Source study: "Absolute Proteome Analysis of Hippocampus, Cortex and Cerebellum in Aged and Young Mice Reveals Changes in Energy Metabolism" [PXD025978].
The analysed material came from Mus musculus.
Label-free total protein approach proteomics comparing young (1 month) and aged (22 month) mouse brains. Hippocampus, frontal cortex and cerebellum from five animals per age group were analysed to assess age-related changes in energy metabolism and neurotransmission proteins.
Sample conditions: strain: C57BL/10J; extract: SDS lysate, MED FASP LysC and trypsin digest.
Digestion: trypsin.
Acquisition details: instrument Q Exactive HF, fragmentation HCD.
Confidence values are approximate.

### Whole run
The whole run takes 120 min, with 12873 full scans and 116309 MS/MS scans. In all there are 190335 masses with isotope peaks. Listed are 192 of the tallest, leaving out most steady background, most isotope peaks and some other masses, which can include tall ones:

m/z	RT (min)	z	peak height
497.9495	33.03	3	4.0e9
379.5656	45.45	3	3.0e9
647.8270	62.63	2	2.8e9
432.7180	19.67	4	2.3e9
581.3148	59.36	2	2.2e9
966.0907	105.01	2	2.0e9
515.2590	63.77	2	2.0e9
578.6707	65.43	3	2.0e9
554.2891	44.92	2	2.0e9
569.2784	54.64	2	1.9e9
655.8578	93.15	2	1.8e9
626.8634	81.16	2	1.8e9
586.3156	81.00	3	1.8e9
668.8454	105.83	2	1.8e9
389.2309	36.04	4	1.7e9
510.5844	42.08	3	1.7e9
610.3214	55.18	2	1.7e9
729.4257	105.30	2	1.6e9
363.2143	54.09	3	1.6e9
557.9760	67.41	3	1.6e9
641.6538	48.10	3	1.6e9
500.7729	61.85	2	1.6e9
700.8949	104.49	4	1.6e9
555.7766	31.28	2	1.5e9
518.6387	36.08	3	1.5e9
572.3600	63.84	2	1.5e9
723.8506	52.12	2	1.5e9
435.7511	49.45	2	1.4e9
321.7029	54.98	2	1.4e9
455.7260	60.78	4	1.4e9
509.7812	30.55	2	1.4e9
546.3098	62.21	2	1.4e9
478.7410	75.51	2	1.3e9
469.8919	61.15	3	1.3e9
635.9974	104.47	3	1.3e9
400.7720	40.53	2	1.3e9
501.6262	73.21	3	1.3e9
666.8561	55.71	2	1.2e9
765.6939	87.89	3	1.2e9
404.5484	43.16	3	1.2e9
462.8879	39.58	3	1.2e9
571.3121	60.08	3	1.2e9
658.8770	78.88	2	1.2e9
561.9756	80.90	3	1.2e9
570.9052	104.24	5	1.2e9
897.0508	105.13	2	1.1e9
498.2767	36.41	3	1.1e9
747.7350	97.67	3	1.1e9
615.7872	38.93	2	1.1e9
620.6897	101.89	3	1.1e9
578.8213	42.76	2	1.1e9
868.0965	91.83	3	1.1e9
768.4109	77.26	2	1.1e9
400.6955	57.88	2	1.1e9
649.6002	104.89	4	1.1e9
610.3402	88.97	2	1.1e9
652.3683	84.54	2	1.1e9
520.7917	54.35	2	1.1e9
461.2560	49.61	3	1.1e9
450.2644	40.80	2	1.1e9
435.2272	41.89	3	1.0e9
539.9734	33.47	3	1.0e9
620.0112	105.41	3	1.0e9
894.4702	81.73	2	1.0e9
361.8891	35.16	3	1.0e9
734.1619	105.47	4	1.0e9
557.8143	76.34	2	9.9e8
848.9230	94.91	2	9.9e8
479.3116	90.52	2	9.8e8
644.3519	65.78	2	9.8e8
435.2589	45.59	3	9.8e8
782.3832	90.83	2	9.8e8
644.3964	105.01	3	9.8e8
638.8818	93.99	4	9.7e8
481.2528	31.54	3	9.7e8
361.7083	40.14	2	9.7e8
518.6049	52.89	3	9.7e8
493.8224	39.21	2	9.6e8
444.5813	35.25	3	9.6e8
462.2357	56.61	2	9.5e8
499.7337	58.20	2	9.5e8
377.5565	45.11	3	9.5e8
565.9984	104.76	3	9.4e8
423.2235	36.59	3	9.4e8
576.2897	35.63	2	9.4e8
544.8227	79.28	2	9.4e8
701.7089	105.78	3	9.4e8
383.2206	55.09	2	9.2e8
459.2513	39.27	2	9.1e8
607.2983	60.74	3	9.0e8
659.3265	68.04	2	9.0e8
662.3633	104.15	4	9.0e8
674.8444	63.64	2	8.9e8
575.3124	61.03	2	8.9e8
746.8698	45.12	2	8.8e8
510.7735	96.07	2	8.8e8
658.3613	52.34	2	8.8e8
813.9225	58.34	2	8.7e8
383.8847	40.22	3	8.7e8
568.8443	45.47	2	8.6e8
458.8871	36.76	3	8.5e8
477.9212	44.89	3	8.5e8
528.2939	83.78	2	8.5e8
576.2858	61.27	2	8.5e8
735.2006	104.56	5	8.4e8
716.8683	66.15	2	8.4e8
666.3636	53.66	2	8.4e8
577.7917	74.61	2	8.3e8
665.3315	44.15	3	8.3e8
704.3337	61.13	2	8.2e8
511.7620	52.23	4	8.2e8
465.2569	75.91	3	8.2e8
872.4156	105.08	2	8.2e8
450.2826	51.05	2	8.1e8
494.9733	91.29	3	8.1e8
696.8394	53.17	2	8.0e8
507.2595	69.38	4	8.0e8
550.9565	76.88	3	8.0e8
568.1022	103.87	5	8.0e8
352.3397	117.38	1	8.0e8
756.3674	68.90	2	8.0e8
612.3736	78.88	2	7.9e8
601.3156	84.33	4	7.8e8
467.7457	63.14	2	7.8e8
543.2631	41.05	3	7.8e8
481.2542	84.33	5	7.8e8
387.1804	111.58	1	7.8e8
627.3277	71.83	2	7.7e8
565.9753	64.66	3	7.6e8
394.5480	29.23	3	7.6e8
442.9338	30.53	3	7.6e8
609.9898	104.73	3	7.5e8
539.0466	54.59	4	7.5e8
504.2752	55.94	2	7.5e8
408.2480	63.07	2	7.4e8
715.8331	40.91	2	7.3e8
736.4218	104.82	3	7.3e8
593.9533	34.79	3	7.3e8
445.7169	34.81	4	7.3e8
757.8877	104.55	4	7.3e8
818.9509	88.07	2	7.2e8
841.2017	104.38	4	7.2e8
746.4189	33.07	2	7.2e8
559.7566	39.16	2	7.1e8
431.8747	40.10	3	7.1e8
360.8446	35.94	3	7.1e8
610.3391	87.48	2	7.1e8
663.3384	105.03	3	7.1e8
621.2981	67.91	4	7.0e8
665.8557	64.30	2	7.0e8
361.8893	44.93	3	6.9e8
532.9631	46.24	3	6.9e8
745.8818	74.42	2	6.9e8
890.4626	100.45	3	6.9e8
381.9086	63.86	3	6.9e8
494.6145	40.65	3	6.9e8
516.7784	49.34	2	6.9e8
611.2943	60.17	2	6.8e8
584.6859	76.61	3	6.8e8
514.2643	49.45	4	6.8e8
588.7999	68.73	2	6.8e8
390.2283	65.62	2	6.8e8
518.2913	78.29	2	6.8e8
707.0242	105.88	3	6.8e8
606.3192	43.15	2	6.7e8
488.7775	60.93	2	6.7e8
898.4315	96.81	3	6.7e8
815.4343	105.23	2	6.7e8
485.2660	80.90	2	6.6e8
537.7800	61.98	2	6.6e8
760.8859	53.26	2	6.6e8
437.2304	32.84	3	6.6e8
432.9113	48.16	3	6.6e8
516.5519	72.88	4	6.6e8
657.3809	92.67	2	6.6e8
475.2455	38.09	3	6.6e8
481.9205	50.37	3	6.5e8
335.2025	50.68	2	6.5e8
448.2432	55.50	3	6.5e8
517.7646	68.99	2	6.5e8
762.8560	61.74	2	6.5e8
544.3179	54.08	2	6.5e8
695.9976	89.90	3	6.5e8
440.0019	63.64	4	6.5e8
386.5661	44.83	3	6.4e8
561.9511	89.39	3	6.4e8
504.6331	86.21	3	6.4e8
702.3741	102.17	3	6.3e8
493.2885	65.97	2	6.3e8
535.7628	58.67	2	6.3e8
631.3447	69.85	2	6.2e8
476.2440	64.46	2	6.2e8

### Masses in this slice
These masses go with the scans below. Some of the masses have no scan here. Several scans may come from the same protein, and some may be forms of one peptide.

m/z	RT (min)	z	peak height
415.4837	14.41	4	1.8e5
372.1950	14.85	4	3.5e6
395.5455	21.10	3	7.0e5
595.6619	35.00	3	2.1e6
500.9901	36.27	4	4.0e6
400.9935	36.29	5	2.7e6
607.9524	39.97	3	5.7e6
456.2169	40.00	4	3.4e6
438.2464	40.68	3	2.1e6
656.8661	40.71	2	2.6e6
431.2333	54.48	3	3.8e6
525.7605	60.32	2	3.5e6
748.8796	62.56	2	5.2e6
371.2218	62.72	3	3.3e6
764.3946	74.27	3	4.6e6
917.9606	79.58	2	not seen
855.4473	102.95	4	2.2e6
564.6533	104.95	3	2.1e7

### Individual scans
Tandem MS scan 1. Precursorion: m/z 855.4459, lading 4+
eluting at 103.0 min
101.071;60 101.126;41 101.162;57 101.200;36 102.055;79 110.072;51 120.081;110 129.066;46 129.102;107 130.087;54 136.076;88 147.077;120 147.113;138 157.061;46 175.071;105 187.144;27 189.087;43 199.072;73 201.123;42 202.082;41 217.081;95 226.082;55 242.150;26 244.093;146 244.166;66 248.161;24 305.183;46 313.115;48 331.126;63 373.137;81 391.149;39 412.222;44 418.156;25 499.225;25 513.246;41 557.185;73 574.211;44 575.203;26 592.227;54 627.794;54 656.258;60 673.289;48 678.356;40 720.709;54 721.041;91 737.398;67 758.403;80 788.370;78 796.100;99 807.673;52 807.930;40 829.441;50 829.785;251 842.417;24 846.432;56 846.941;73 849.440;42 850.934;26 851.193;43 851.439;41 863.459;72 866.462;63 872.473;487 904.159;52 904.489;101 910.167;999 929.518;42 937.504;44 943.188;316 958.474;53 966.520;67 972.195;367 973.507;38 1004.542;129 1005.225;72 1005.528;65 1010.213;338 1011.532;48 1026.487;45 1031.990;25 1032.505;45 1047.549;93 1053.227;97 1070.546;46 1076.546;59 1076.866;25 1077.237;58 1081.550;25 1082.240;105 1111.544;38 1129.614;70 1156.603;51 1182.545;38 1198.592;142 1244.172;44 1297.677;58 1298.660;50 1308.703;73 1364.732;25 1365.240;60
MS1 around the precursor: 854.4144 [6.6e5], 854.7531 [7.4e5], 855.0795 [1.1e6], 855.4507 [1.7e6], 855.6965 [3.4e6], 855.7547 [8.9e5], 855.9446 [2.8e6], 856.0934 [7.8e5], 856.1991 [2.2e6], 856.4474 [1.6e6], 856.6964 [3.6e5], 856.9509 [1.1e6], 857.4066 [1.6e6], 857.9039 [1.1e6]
Top candidate: SSSENSVLQTLLQMRAAESSVAPSREELLGTK
Match probability: 99%
Fragment assignments:
147.113  y1+ +K
248.161  y2+ +T
305.183  y3+ +G
1129.614  y10+
737.398  y14++
720.709  y20+++
758.403  y21+++ +L
796.100  y22+++ +L
1244.172  y23++ +T
829.785  y23+++
872.473  y24+++ +Q
1364.732  y25++ +L
910.167  y25+++
943.188  y26+++ +V
972.195  y27+++ +S
1010.213  y28+++ +N
1053.227  y29+++ +E
1082.240  y30+++ +S
175.071  b2+ +SS
391.149  b4+ +SE
592.227  b6+ +NS
129.102  y1-H2O+
130.087  y1-NH3+
201.123  y4-NH3++
157.061  b2-H2O+
244.093  b3-H2O+
373.137  b4-H2O+
574.211  b6-H2O+
575.203  b6-NH3+
673.289  b7-H2O+
147.077  a2+
850.934  p-H2O++++
851.193  p-NH3++++
189.087  internal SE-CO
199.072  internal SE-H2O
202.082  internal NS
217.081  internal SE
242.150  internal LQ
313.115  internal SEN-H2O
331.126  internal SEN
418.156  internal SSEN
101.071  immonium Q
102.055  immonium E
721.041  y20+++ iso1
851.439  p-NH3++++ iso1
1365.240  y25++ iso1

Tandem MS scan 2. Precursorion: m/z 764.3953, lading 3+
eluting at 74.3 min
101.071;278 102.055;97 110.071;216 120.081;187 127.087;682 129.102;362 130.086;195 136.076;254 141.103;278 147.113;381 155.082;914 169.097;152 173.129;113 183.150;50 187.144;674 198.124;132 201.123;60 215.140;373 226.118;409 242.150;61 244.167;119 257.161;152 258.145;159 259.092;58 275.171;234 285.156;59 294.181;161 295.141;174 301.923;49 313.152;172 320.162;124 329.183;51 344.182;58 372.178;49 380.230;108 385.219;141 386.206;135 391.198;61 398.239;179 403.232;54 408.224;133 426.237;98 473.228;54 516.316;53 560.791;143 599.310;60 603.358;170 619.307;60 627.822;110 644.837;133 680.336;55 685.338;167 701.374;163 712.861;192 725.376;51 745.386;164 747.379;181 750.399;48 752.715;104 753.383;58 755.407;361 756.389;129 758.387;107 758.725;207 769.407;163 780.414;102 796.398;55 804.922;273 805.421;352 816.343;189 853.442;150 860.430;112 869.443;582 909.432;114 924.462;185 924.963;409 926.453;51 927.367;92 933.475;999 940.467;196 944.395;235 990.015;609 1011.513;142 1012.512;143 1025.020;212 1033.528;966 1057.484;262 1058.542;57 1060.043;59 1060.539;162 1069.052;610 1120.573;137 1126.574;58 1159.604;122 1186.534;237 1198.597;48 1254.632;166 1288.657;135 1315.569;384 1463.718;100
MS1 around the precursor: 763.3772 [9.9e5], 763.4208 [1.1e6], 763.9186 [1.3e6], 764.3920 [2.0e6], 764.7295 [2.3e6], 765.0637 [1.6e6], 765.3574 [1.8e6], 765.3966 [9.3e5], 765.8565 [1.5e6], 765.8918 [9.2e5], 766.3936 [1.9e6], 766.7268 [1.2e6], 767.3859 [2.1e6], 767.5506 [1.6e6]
Top candidate: GPASLQEAIREQASSYSLQQK
Match probability: 99%
Fragment assignments:
147.113  y1+ +K
275.171  y2+ +Q
403.232  y3+ +Q
516.316  y4+ +L
853.442  y7+ +SYS
940.467  y8+ +S
1011.513  y9+ +A
712.861  y12++ +REQ
769.407  y13++ +I
804.922  y14++ +A
869.443  y15++ +E
933.475  y16++ +Q
990.015  y17++ +L
1033.528  y18++ +S
1069.052  y19++ +A
745.386  y20+++ +P
155.082  b2+ +GP
226.118  b3+ +A
313.152  b4+ +S
426.237  b5+ +L
129.102  y1-H2O+
130.086  y1-NH3+
257.161  y2-H2O+
258.145  y2-NH3+
385.219  y3-H2O+
386.206  y3-NH3+
796.398  y14-NH3++
860.430  y15-H2O++
924.462  y16-H2O++
924.963  y16-NH3++
1025.020  y18-NH3++
1060.043  y19-H2O++
1060.539  y19-NH3++
295.141  b4-H2O+
408.224  b5-H2O+
127.087  a2+
198.124  a3+
285.156  a4+
398.239  a5+
758.387  p-H2O+++
758.725  p-NH3+++
141.103  internal PA-CO
169.097  internal PA
173.129  internal SL-CO
201.123  internal SL
242.150  internal LQ
329.183  internal SLQ
101.071  immonium Q
102.055  immonium E
136.076  immonium Y
805.421  y14++ iso1
1012.512  y9+ iso1
Probable co-eluting peptide: TLEELQDEYDFK [z=2] - b2+ 215.140, y2+ 294.181, b3+ 344.182, b4+ 473.228, y6+ 816.343, y7+ 944.395, y8+ 1057.484, y9+ 1186.534, y10+ 1315.569

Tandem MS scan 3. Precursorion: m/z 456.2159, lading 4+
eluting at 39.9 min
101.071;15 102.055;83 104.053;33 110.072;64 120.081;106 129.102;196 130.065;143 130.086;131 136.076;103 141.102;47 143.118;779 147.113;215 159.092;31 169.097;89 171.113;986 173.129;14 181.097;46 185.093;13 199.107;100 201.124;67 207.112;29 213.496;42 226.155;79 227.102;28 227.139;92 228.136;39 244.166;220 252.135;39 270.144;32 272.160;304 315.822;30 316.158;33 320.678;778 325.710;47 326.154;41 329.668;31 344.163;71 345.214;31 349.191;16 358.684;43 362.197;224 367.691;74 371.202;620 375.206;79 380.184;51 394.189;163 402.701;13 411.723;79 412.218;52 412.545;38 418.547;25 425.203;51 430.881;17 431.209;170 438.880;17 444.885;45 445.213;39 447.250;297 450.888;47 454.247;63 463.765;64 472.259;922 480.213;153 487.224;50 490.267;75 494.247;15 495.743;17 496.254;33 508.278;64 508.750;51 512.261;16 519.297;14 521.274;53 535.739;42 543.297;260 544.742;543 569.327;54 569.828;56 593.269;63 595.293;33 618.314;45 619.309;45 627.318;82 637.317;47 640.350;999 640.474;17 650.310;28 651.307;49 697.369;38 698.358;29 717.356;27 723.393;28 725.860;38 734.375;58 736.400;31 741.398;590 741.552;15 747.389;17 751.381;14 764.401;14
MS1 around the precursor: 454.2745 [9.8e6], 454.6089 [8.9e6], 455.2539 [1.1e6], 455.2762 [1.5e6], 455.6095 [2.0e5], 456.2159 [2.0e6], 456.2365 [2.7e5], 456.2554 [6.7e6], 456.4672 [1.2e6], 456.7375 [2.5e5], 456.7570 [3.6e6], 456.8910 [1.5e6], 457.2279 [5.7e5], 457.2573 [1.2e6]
Top candidate: RSREEEWDPEYTPK
Match probability: 99%
Fragment assignments:
147.113  y1+ +K
244.166  y2+ +P
345.214  y3+ +T
508.278  y4+ +Y
637.317  y5+ +E
734.375  y6+ +P
367.691  y6++
425.203  y7++ +D
329.668  b5++
394.189  b6++ +E
487.224  b7++ +W
544.742  b8++ +D
593.269  b9++ +P
129.102  y1-H2O+
130.086  y1-NH3+
226.155  y2-H2O+
227.139  y2-NH3+
490.267  y4-H2O+
619.309  y5-H2O+
358.684  y6-H2O++
512.261  b4-NH3+
535.739  b8-H2O++
102.055  immonium E
136.076  immonium Y
159.092  immonium W

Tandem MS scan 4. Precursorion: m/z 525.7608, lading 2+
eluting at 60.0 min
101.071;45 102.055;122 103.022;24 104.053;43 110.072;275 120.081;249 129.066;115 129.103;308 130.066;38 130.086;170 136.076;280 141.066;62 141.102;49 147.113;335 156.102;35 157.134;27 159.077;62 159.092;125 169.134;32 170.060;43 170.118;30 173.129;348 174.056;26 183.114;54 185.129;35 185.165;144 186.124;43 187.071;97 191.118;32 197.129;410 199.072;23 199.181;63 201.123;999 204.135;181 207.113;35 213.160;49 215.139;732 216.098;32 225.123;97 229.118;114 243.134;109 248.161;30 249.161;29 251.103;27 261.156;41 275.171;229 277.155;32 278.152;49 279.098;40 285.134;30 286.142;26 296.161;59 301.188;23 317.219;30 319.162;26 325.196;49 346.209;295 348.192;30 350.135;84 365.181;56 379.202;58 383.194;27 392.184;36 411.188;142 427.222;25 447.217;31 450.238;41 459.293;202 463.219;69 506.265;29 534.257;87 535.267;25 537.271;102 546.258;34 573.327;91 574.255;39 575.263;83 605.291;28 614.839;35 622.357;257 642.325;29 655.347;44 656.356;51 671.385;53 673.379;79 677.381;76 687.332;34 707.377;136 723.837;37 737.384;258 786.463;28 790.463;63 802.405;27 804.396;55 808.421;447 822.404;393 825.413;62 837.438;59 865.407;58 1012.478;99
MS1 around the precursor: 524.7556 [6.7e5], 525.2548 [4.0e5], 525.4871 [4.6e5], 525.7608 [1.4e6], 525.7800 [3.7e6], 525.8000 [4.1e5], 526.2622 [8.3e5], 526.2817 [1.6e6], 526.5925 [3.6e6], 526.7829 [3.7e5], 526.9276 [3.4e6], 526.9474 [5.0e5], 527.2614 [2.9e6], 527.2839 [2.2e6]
Top candidate: DIDGLSATMK
Match probability: 99%
Fragment assignments:
147.113  y1+ +K
278.152  y2+ +M
379.202  y3+ +T
450.238  y4+ +A
537.271  y5+ +S
707.377  y7+ +GL
822.404  y8+ +D
229.118  b2+ +DI
129.103  y1-H2O+
130.086  y1-NH3+
804.396  y8-H2O+
201.123  a2+
286.142  internal IDG
104.053  immonium M

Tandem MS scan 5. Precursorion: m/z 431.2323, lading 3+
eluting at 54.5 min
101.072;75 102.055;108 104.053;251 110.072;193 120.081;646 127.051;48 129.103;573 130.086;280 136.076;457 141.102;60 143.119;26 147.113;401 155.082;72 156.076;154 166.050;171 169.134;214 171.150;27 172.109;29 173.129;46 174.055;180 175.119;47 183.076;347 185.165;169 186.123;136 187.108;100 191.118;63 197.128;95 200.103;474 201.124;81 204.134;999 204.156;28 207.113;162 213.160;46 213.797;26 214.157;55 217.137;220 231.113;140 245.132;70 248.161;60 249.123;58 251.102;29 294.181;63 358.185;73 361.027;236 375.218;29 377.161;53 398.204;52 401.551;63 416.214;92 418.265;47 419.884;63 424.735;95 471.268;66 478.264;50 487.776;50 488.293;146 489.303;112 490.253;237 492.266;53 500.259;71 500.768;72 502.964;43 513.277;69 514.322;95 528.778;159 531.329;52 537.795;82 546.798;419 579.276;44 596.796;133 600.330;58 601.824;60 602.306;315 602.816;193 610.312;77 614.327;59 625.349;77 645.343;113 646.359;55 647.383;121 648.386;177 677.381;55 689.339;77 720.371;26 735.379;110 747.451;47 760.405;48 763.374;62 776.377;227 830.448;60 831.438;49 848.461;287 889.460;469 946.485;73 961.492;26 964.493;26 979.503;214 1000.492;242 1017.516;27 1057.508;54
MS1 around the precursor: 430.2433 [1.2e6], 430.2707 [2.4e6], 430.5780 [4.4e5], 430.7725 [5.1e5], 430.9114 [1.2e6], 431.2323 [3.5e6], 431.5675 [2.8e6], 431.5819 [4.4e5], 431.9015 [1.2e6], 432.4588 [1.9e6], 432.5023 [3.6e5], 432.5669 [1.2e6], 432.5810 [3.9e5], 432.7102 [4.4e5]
Top candidate: AQLMLRYPDGK
Match probability: 99%
Fragment assignments:
147.113  y1+ +K
204.134  y2+ +G
416.214  y4+ +PD
579.276  y5+ +Y
735.379  y6+ +R
848.461  y7+ +L
424.735  y7++
979.503  y8+ +M
490.253  y8++
546.798  y9++ +L
200.103  b2+ +AQ
129.103  y1-H2O+
130.086  y1-NH3+
186.123  y2-H2O+
187.108  y2-NH3+
398.204  y4-H2O+
830.448  y7-H2O+
831.438  y7-NH3+
961.492  y8-H2O+
537.795  y9-H2O++
601.824  y10-H2O++
183.076  b2-NH3+
478.264  b8-H2O++
172.109  a2+
217.137  internal LM-CO
245.132  internal LM
101.072  immonium Q
104.053  immonium M
136.076  immonium Y

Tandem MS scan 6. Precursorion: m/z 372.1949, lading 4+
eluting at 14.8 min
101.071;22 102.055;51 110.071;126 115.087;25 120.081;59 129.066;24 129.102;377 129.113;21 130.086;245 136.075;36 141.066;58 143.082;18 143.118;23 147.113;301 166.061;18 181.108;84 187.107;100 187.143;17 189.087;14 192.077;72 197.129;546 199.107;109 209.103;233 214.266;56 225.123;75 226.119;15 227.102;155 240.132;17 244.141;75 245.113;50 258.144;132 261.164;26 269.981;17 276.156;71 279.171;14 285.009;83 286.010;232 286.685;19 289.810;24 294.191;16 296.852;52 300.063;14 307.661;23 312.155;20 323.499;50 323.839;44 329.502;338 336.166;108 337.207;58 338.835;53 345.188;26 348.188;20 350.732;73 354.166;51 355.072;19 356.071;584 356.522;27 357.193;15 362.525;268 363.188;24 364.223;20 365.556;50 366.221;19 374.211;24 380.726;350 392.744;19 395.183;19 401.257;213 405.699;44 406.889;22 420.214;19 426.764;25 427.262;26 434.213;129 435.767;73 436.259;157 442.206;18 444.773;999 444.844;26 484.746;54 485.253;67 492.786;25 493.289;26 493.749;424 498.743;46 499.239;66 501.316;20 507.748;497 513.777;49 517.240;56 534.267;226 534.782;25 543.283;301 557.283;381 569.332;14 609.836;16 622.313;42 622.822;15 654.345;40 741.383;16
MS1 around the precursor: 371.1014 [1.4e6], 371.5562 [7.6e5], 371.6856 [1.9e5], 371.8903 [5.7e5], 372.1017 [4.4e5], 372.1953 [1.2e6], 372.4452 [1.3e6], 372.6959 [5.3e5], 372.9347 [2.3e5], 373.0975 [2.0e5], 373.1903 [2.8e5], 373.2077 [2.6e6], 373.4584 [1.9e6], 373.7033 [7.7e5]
Top candidate: RSESGHRGFVPEK
Match probability: 99%
Fragment assignments:
147.113  y1+ +K
276.156  y2+ +E
187.107  y3++ +P
513.777  y9++
244.141  b2+ +RS
517.240  b5+ +ESG
405.699  b7++ +HR
434.213  b8++ +G
289.810  b8+++
507.748  b9++ +F
338.835  b9+++
557.283  b10++ +V
129.102  y1-H2O+
130.086  y1-NH3+
258.144  y2-H2O+
442.206  b4-H2O+
498.743  b9-H2O++
499.239  b9-NH3++
129.113  a1+
345.188  a3+
102.055  immonium E
110.071  immonium H
120.081  immonium F

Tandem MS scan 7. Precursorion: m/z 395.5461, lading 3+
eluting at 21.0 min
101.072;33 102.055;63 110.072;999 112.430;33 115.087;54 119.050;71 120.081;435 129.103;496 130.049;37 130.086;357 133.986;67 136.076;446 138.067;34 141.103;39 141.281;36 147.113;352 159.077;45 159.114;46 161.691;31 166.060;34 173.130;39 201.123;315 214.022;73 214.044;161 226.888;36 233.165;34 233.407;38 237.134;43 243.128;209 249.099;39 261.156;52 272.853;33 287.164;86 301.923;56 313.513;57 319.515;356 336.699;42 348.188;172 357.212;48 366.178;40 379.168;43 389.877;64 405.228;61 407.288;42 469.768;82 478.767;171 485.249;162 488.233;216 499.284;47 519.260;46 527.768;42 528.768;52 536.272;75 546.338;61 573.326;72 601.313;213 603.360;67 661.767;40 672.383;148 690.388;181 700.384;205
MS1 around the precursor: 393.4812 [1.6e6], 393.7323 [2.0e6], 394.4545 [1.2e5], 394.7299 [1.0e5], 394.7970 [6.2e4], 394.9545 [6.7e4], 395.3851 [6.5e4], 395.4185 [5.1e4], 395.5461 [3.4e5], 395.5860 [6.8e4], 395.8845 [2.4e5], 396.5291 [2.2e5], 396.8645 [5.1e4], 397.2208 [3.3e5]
Top candidate: LCRDLVHSNK
Match probability: 99%
Fragment assignments:
147.113  y1+ +K
261.156  y2+ +N
348.188  y3+ +S
485.249  y4+ +H
243.128  y4++
536.272  y9++
488.233  b4+
601.313  b5+ +L
700.384  b6+ +V
129.103  y1-H2O+
130.086  y1-NH3+
672.383  a6+
237.134  internal VH
110.072  immonium H

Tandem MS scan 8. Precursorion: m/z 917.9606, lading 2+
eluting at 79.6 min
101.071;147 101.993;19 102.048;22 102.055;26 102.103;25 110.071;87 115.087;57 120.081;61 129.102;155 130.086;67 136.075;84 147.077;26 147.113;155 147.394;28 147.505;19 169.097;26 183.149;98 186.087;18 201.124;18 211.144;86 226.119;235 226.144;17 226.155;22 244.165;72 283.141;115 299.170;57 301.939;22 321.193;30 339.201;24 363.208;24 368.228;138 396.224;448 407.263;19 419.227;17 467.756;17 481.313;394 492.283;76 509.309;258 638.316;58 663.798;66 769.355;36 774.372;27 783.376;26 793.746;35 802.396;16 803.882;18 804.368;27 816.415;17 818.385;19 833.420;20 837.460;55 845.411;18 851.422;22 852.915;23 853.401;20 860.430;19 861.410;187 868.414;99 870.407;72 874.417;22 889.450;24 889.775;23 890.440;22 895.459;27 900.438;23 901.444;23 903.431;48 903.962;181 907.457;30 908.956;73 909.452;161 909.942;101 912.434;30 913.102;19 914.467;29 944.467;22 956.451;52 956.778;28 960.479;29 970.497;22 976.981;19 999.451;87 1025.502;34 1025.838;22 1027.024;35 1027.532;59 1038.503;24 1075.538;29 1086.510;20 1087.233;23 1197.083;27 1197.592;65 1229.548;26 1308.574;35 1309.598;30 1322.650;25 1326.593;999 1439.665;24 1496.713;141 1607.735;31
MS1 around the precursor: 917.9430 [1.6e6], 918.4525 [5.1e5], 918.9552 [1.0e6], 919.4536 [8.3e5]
Top candidate: LPQGLPTEETMSSTCLK
Match probability: 90%
Fragment assignments:
147.113  y1+ +K
363.208  y3+ +CL
638.316  y6+ +SST
769.355  y7+ +M
870.407  y8+ +T
999.451  y9+ +E
1229.548  y11+ +TE
1326.593  y12+ +P
663.798  y12++
1439.665  y13+ +L
1496.713  y14+ +G
861.410  y16++ +PQ
211.144  b2+ +LP
339.201  b3+ +Q
396.224  b4+ +G
509.309  b5+ +L
1197.592  b11+
129.102  y1-H2O+
130.086  y1-NH3+
1308.574  y12-H2O+
1607.735  y15-NH3+
803.882  y15-H2O++
804.368  y15-NH3++
321.193  b3-H2O+
492.283  b5-NH3+
183.149  a2+
368.228  a4+
481.313  a5+
908.956  p-H2O++
909.452  p-NH3++
186.087  internal QG
226.119  internal PQ
283.141  internal PQG
299.170  internal QGL
101.071  immonium Q
102.055  immonium E

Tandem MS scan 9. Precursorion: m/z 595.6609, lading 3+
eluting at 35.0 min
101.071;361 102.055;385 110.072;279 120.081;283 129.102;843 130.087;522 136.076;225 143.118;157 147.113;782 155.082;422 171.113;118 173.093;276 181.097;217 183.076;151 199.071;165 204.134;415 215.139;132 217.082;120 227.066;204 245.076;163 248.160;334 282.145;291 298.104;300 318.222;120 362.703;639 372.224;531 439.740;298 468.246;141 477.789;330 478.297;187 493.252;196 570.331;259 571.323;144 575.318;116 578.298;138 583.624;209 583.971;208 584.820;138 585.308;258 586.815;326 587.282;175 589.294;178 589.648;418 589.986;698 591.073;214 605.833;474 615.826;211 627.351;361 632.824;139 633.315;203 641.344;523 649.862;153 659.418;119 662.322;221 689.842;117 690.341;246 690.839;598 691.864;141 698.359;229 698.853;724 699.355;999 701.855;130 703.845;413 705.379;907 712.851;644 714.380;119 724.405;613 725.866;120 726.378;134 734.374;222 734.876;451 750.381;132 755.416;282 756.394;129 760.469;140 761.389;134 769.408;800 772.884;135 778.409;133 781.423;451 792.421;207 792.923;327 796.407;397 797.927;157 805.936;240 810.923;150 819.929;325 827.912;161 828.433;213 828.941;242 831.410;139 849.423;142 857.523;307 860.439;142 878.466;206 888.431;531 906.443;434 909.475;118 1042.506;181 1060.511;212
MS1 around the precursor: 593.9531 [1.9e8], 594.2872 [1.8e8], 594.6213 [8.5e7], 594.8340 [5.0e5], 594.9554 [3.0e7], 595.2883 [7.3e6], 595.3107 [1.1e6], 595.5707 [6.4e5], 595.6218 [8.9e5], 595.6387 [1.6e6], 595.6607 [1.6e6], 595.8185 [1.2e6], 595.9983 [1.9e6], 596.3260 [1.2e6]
Top candidate: GLVREAREGLEAQQTK
Match probability: 90%
Fragment assignments:
147.113  y1+ +K
248.160  y2+ +T
575.318  y5+ +AQQ
615.826  y11++
171.113  b2+ +GL
605.833  b11++
641.344  b12++ +A
705.379  b13++ +Q
769.408  b14++ +Q
819.929  b15++ +T
129.102  y1-H2O+
130.087  y1-NH3+
493.252  y9-H2O++
810.923  b15-H2O++
143.118  a2+
589.648  p-H2O+++
589.986  p-NH3+++
101.071  immonium Q
102.055  immonium E
Probable co-eluting peptide: EAGPRPPGSGPGPGPTPGAK [z=3] - y4+ 372.224, y7+ 627.351, y9+ 781.423, b9+ 849.423, b10+ 906.443, b12+ 1060.511

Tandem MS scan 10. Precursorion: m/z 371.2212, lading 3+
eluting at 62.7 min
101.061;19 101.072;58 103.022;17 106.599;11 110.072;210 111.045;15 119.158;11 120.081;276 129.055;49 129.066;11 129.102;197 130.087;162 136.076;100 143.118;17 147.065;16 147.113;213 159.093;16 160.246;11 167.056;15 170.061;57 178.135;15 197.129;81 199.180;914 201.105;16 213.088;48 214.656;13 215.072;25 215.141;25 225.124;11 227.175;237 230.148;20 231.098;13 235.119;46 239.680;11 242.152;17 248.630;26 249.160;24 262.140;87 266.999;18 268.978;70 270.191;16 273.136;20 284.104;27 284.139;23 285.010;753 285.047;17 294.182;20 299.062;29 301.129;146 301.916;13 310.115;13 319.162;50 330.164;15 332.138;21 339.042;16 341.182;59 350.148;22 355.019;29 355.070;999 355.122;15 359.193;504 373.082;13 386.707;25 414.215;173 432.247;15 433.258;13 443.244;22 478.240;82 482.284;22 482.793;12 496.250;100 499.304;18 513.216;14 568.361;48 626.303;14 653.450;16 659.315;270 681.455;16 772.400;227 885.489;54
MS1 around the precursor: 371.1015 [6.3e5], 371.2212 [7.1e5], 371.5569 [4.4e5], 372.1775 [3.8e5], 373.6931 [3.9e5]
Top candidate: LILLYHPDK
Match probability: 99%
Fragment assignments:
147.113  y1+ +K
262.140  y2+ +D
359.193  y3+ +P
496.250  y4+ +H
248.630  y4++
659.315  y5+ +Y
330.164  y5++
772.400  y6+ +L
386.707  y6++
885.489  y7+ +L
443.244  y7++
227.175  b2+ +LI
129.102  y1-H2O+
130.087  y1-NH3+
341.182  y3-H2O+
478.240  y4-H2O+
199.180  a2+
213.088  internal PD
235.119  internal HP
273.136  internal YH-CO
301.129  internal YH
350.148  internal HPD
414.215  internal LYH
110.072  immonium H
136.076  immonium Y

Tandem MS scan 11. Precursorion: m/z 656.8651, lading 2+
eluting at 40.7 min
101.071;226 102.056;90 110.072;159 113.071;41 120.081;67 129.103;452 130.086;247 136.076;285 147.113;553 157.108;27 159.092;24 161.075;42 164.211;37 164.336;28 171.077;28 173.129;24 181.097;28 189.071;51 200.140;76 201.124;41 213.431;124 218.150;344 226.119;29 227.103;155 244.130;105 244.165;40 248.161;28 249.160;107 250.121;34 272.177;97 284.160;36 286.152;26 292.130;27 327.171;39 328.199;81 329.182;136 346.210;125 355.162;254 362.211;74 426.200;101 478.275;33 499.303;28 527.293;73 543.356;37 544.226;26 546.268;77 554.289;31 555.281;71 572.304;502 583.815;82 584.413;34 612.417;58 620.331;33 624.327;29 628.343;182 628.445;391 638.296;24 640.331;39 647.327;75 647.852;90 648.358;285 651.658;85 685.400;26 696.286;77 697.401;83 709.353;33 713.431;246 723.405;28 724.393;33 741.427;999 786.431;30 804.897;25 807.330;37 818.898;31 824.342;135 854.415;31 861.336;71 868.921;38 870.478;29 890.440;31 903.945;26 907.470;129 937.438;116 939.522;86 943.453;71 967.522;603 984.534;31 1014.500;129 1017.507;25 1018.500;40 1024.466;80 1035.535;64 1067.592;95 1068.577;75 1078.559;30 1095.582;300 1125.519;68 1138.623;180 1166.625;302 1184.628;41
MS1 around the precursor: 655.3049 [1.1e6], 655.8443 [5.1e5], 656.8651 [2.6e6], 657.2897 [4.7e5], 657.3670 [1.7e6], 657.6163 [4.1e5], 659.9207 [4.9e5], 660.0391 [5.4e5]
Top candidate: REQITLPEQAK
Match probability: 99%
Fragment assignments:
147.113  y1+ +K
218.150  y2+ +A
346.210  y3+ +Q
572.304  y5+ +PE
786.431  y7+ +TL
286.152  b2+ +RE
527.293  b4+ +QI
628.343  b5+ +T
741.427  b6+ +L
967.522  b8+ +PE
1095.582  b9+ +Q
1166.625  b10+ +A
583.815  b10++
129.103  y1-H2O+
130.086  y1-NH3+
200.140  y2-H2O+
201.124  y2-NH3+
328.199  y3-H2O+
329.182  y3-NH3+
554.289  y5-H2O+
555.281  y5-NH3+
1138.623  y10-H2O+
724.393  b6-NH3+
362.211  b6-H2O++
1078.559  b9-NH3+
499.303  a4+
713.431  a6+
939.522  a8+
1067.592  a9+
647.852  p-H2O++
648.358  p-NH3++
227.103  internal PE
355.162  internal PEQ
426.200  internal PEQA
101.071  immonium Q
102.056  immonium E

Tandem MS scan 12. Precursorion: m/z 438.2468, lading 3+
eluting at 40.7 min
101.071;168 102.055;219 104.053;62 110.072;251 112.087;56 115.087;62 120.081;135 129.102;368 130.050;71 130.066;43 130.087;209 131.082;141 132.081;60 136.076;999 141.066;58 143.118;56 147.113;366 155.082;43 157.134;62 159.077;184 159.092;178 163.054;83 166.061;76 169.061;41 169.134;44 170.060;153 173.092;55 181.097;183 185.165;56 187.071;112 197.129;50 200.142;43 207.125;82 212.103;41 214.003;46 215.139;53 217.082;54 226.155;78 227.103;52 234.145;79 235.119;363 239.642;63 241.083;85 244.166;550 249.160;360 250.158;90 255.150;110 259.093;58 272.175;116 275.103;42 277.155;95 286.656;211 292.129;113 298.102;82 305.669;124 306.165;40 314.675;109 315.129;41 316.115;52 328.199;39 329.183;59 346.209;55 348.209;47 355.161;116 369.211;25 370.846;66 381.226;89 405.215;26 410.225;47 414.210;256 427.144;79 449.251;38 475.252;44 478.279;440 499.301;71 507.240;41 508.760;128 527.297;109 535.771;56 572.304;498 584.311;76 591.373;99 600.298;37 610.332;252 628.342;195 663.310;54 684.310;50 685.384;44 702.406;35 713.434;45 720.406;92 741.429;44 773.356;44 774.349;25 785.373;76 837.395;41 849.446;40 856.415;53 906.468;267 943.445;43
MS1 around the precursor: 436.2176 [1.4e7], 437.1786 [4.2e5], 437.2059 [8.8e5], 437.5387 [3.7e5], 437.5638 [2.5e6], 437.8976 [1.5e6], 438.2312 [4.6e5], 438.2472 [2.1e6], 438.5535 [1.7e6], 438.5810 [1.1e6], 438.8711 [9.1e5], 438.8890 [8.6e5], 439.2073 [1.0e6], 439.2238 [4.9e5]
Same neutral mass as scan 11, in a different charge state and at about the same time. Recurring here: that scan's b4+, b5+, b6+, y1+, y3+ and y5+.
Top candidate: REQITLPEQAK
Match probability: 99%
Fragment assignments:
147.113  y1+ +K
346.209  y3+ +QA
475.252  y4+ +E
572.304  y5+ +P
286.656  y5++
685.384  y6+ +L
414.210  b3+ +REQ
527.297  b4+ +I
628.342  b5+ +T
314.675  b5++
741.429  b6+ +L
129.102  y1-H2O+
130.087  y1-NH3+
328.199  y3-H2O+
329.183  y3-NH3+
610.332  b5-H2O+
305.669  b5-H2O++
306.165  b5-NH3++
499.301  a4+
713.434  a6+
355.161  internal PEQ
101.071  immonium Q
102.055  immonium E
112.087  immonium R-NH3
Probable co-eluting peptide: IYQGEELPHPK [z=3] - y2+ 244.166, b2+ 277.155, y3+ 381.226, b3+ 405.215, y4+ 478.279, y6+ 720.406, y7+ 849.446, y8+ 906.468

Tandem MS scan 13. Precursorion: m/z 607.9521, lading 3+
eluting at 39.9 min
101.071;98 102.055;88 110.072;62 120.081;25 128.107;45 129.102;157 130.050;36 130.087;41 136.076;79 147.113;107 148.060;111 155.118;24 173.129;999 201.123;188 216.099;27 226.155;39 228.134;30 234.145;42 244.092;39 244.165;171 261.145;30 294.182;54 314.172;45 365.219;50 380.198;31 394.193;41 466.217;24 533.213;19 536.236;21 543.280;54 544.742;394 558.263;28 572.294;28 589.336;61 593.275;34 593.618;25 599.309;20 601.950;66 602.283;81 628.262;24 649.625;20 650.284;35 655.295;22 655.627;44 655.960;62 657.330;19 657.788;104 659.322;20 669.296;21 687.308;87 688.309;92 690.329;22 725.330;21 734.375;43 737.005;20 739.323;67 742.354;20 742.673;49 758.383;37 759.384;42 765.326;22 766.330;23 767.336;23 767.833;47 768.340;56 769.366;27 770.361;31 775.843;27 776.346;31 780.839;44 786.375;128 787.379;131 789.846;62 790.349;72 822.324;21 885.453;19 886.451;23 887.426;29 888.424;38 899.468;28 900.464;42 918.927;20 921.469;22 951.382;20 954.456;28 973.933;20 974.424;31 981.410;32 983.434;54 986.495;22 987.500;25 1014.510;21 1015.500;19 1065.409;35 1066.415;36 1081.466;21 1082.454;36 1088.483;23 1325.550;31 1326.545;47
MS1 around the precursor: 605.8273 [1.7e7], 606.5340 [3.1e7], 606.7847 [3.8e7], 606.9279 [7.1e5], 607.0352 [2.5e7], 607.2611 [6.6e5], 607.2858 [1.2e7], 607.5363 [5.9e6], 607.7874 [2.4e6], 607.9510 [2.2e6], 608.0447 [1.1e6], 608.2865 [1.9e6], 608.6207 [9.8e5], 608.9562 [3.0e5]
Same neutral mass as scan 3, in a different charge state and at about the same time. Shared peaks include that scan's b6++, b8++, b9++, y1+, y2+ and y6+.
Top candidate: RSREEEWDPEYTPK
Match probability: 99%
Fragment assignments:
147.113  y1+ +K
244.165  y2+ +P
734.375  y6+
787.379  b6+
394.193  b6++
1088.483  b8+ +WD
544.742  b8++
593.275  b9++ +P
657.788  b10++ +E
739.323  b11++ +Y
789.846  b12++ +T
129.102  y1-H2O+
130.087  y1-NH3+
226.155  y2-H2O+
769.366  b6-H2O+
536.236  b8-NH3++
780.839  b12-H2O++
601.950  p-H2O+++
602.283  p-NH3+++
102.055  immonium E
136.076  immonium Y
790.349  b12++ iso1

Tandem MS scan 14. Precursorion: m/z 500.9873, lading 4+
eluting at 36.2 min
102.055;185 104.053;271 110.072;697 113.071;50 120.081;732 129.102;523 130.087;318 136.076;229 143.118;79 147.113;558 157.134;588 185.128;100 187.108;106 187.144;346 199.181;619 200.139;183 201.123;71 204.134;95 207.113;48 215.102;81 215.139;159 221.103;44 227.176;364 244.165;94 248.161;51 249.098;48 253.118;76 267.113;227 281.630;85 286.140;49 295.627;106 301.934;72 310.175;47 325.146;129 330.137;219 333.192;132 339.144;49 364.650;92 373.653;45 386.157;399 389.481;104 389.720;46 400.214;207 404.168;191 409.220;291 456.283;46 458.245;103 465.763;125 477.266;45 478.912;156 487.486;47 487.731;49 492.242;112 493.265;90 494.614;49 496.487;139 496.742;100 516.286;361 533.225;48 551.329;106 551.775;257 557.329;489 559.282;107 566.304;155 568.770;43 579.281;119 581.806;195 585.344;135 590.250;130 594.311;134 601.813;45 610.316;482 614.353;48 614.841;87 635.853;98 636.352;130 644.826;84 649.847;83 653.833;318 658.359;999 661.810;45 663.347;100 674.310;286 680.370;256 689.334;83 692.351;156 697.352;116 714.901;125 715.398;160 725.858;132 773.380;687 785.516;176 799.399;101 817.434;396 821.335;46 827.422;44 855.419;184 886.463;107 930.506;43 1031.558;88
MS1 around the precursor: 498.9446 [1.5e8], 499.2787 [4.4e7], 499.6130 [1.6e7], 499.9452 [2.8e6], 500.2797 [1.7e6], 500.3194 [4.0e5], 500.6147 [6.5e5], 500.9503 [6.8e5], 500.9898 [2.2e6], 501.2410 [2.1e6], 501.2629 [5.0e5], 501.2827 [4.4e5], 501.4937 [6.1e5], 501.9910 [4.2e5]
Top candidate: EHHFGSSGMTLHERFTK
Match probability: 90%
Fragment assignments:
147.113  y1+ +K
248.161  y2+ +T
551.329  y4+ +RF
680.370  y5+ +E
817.434  y6+ +H
409.220  y6++
930.506  y7+ +L
465.763  y7++
1031.558  y8+ +T
516.286  y8++
581.806  y9++ +M
610.316  y10++ +G
653.833  y11++ +S
697.352  y12++ +S
725.858  y13++ +G
799.399  y14++ +F
267.113  b2+ +EH
404.168  b3+ +H
129.102  y1-H2O+
130.087  y1-NH3+
663.347  y5-NH3+
400.214  y6-H2O++
601.813  y10-NH3++
644.826  y11-H2O++
249.098  b2-H2O+
386.157  b3-H2O+
533.225  b4-H2O+
590.250  b5-H2O+
295.627  b5-H2O++
339.144  b6-H2O++
821.335  b8-H2O+
102.055  a1+
496.487  p-H2O++++
496.742  p-NH3++++
187.144  internal TL-CO
215.139  internal TL
104.053  immonium M
110.072  immonium H
120.081  immonium F

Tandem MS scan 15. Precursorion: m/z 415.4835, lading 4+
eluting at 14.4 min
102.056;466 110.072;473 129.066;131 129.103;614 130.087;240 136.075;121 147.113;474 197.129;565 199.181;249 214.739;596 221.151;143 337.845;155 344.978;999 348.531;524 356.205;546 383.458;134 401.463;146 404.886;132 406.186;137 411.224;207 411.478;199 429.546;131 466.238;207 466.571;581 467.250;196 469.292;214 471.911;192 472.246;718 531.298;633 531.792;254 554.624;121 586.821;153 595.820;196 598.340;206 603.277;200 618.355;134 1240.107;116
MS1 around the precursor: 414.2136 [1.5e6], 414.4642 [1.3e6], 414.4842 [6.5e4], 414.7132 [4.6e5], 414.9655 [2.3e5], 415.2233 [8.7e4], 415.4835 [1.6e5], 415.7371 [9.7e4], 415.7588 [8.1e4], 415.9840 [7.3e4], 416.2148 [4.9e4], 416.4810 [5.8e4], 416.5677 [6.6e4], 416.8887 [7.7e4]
Top candidate: not identified

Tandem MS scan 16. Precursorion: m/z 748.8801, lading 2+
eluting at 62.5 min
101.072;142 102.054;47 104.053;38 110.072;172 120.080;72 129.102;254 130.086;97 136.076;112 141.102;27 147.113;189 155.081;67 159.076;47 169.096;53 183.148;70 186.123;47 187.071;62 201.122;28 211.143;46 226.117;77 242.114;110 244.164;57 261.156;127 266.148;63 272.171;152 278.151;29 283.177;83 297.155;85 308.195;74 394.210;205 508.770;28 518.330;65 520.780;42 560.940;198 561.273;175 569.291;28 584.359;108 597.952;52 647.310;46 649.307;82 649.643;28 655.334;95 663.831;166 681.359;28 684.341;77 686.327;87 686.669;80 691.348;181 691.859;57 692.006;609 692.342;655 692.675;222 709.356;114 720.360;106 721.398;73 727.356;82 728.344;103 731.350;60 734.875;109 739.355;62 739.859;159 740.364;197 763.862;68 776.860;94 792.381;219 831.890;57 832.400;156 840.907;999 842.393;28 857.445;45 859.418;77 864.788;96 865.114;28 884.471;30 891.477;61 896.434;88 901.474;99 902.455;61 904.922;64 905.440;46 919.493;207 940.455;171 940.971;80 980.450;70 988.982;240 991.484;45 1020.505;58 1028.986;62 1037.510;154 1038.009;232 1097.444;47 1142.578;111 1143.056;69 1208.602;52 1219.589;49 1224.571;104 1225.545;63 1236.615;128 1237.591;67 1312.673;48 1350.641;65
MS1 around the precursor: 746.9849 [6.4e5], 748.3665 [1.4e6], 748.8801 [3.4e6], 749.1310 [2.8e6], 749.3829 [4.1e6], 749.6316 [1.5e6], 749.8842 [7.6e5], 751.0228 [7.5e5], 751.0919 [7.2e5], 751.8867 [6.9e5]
Top candidate: (ac)-AQLQARFYSENK
Match probability: 90%
Fragment assignments:
147.113  y1+ +K
261.156  y2+ +N
242.114  b2+ +(ac)-AQ
1236.615  b10+
1350.641  b11+ +N
129.102  y1-H2O+
130.086  y1-NH3+
1219.589  b10-NH3+
1208.602  a10+
740.364  p-NH3++
101.072  immonium Q
102.054  immonium E
120.080  immonium F
136.076  immonium Y

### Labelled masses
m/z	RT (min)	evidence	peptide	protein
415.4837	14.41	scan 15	not assigned	-
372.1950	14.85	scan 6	RSESGHRGFVPEK	Thrap3
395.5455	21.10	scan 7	LCRDLVHSNK	Thrap3
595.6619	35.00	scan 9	GLVREAREGLEAQQTK	Ccdc51
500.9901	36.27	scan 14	EHHFGSSGMTLHERFTK	Thrap3
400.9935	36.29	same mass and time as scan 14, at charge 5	EHHFGSSGMTLHERFTK	Thrap3
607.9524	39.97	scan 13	RSREEEWDPEYTPK	Thrap3
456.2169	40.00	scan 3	RSREEEWDPEYTPK	Thrap3
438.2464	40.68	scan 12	REQITLPEQAK	Ubxn7
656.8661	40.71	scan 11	REQITLPEQAK	Ubxn7
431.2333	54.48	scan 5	AQLMLRYPDGK	Ubxn7
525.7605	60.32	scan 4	DIDGLSATMK	Ccdc51
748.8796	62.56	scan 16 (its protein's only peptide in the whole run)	(ac)-AQLQARFYSENK	Wdr12 (rests on one peptide)
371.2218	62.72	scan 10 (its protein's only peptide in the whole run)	LILLYHPDK	Dnajc24 (rests on one peptide)
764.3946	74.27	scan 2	GPASLQEAIREQASSYSLQQK	Ccdc51
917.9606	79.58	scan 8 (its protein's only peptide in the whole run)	LPQGLPTEETMSSTCLK	Mrpl30 (rests on one peptide)
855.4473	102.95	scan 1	SSSENSVLQTLLQMRAAESSVAPSREELLGTK	Mrps35
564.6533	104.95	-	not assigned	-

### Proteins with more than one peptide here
- Scans 2, 4 and 9: 3 peptides of Mitochondrial potassium channel (Ccdc51, Q3URS9). These scans cover residues 111-126, 237-257 and 290-299 of its 406 residues.
- Scans 3, 6, 7, 13 and 14: 4 peptides of Thyroid hormone receptor-associated protein 3 (Thrap3, Q569Z6). These scans cover residues 504-516, 590-599, 637-653 and 859-872 of its 951 residues.
- Scans 5, 11 and 12: 2 peptides of UBX domain-containing protein 7 (Ubxn7, Q6P5G6). These scans cover residues 391-412 of its 467 residues.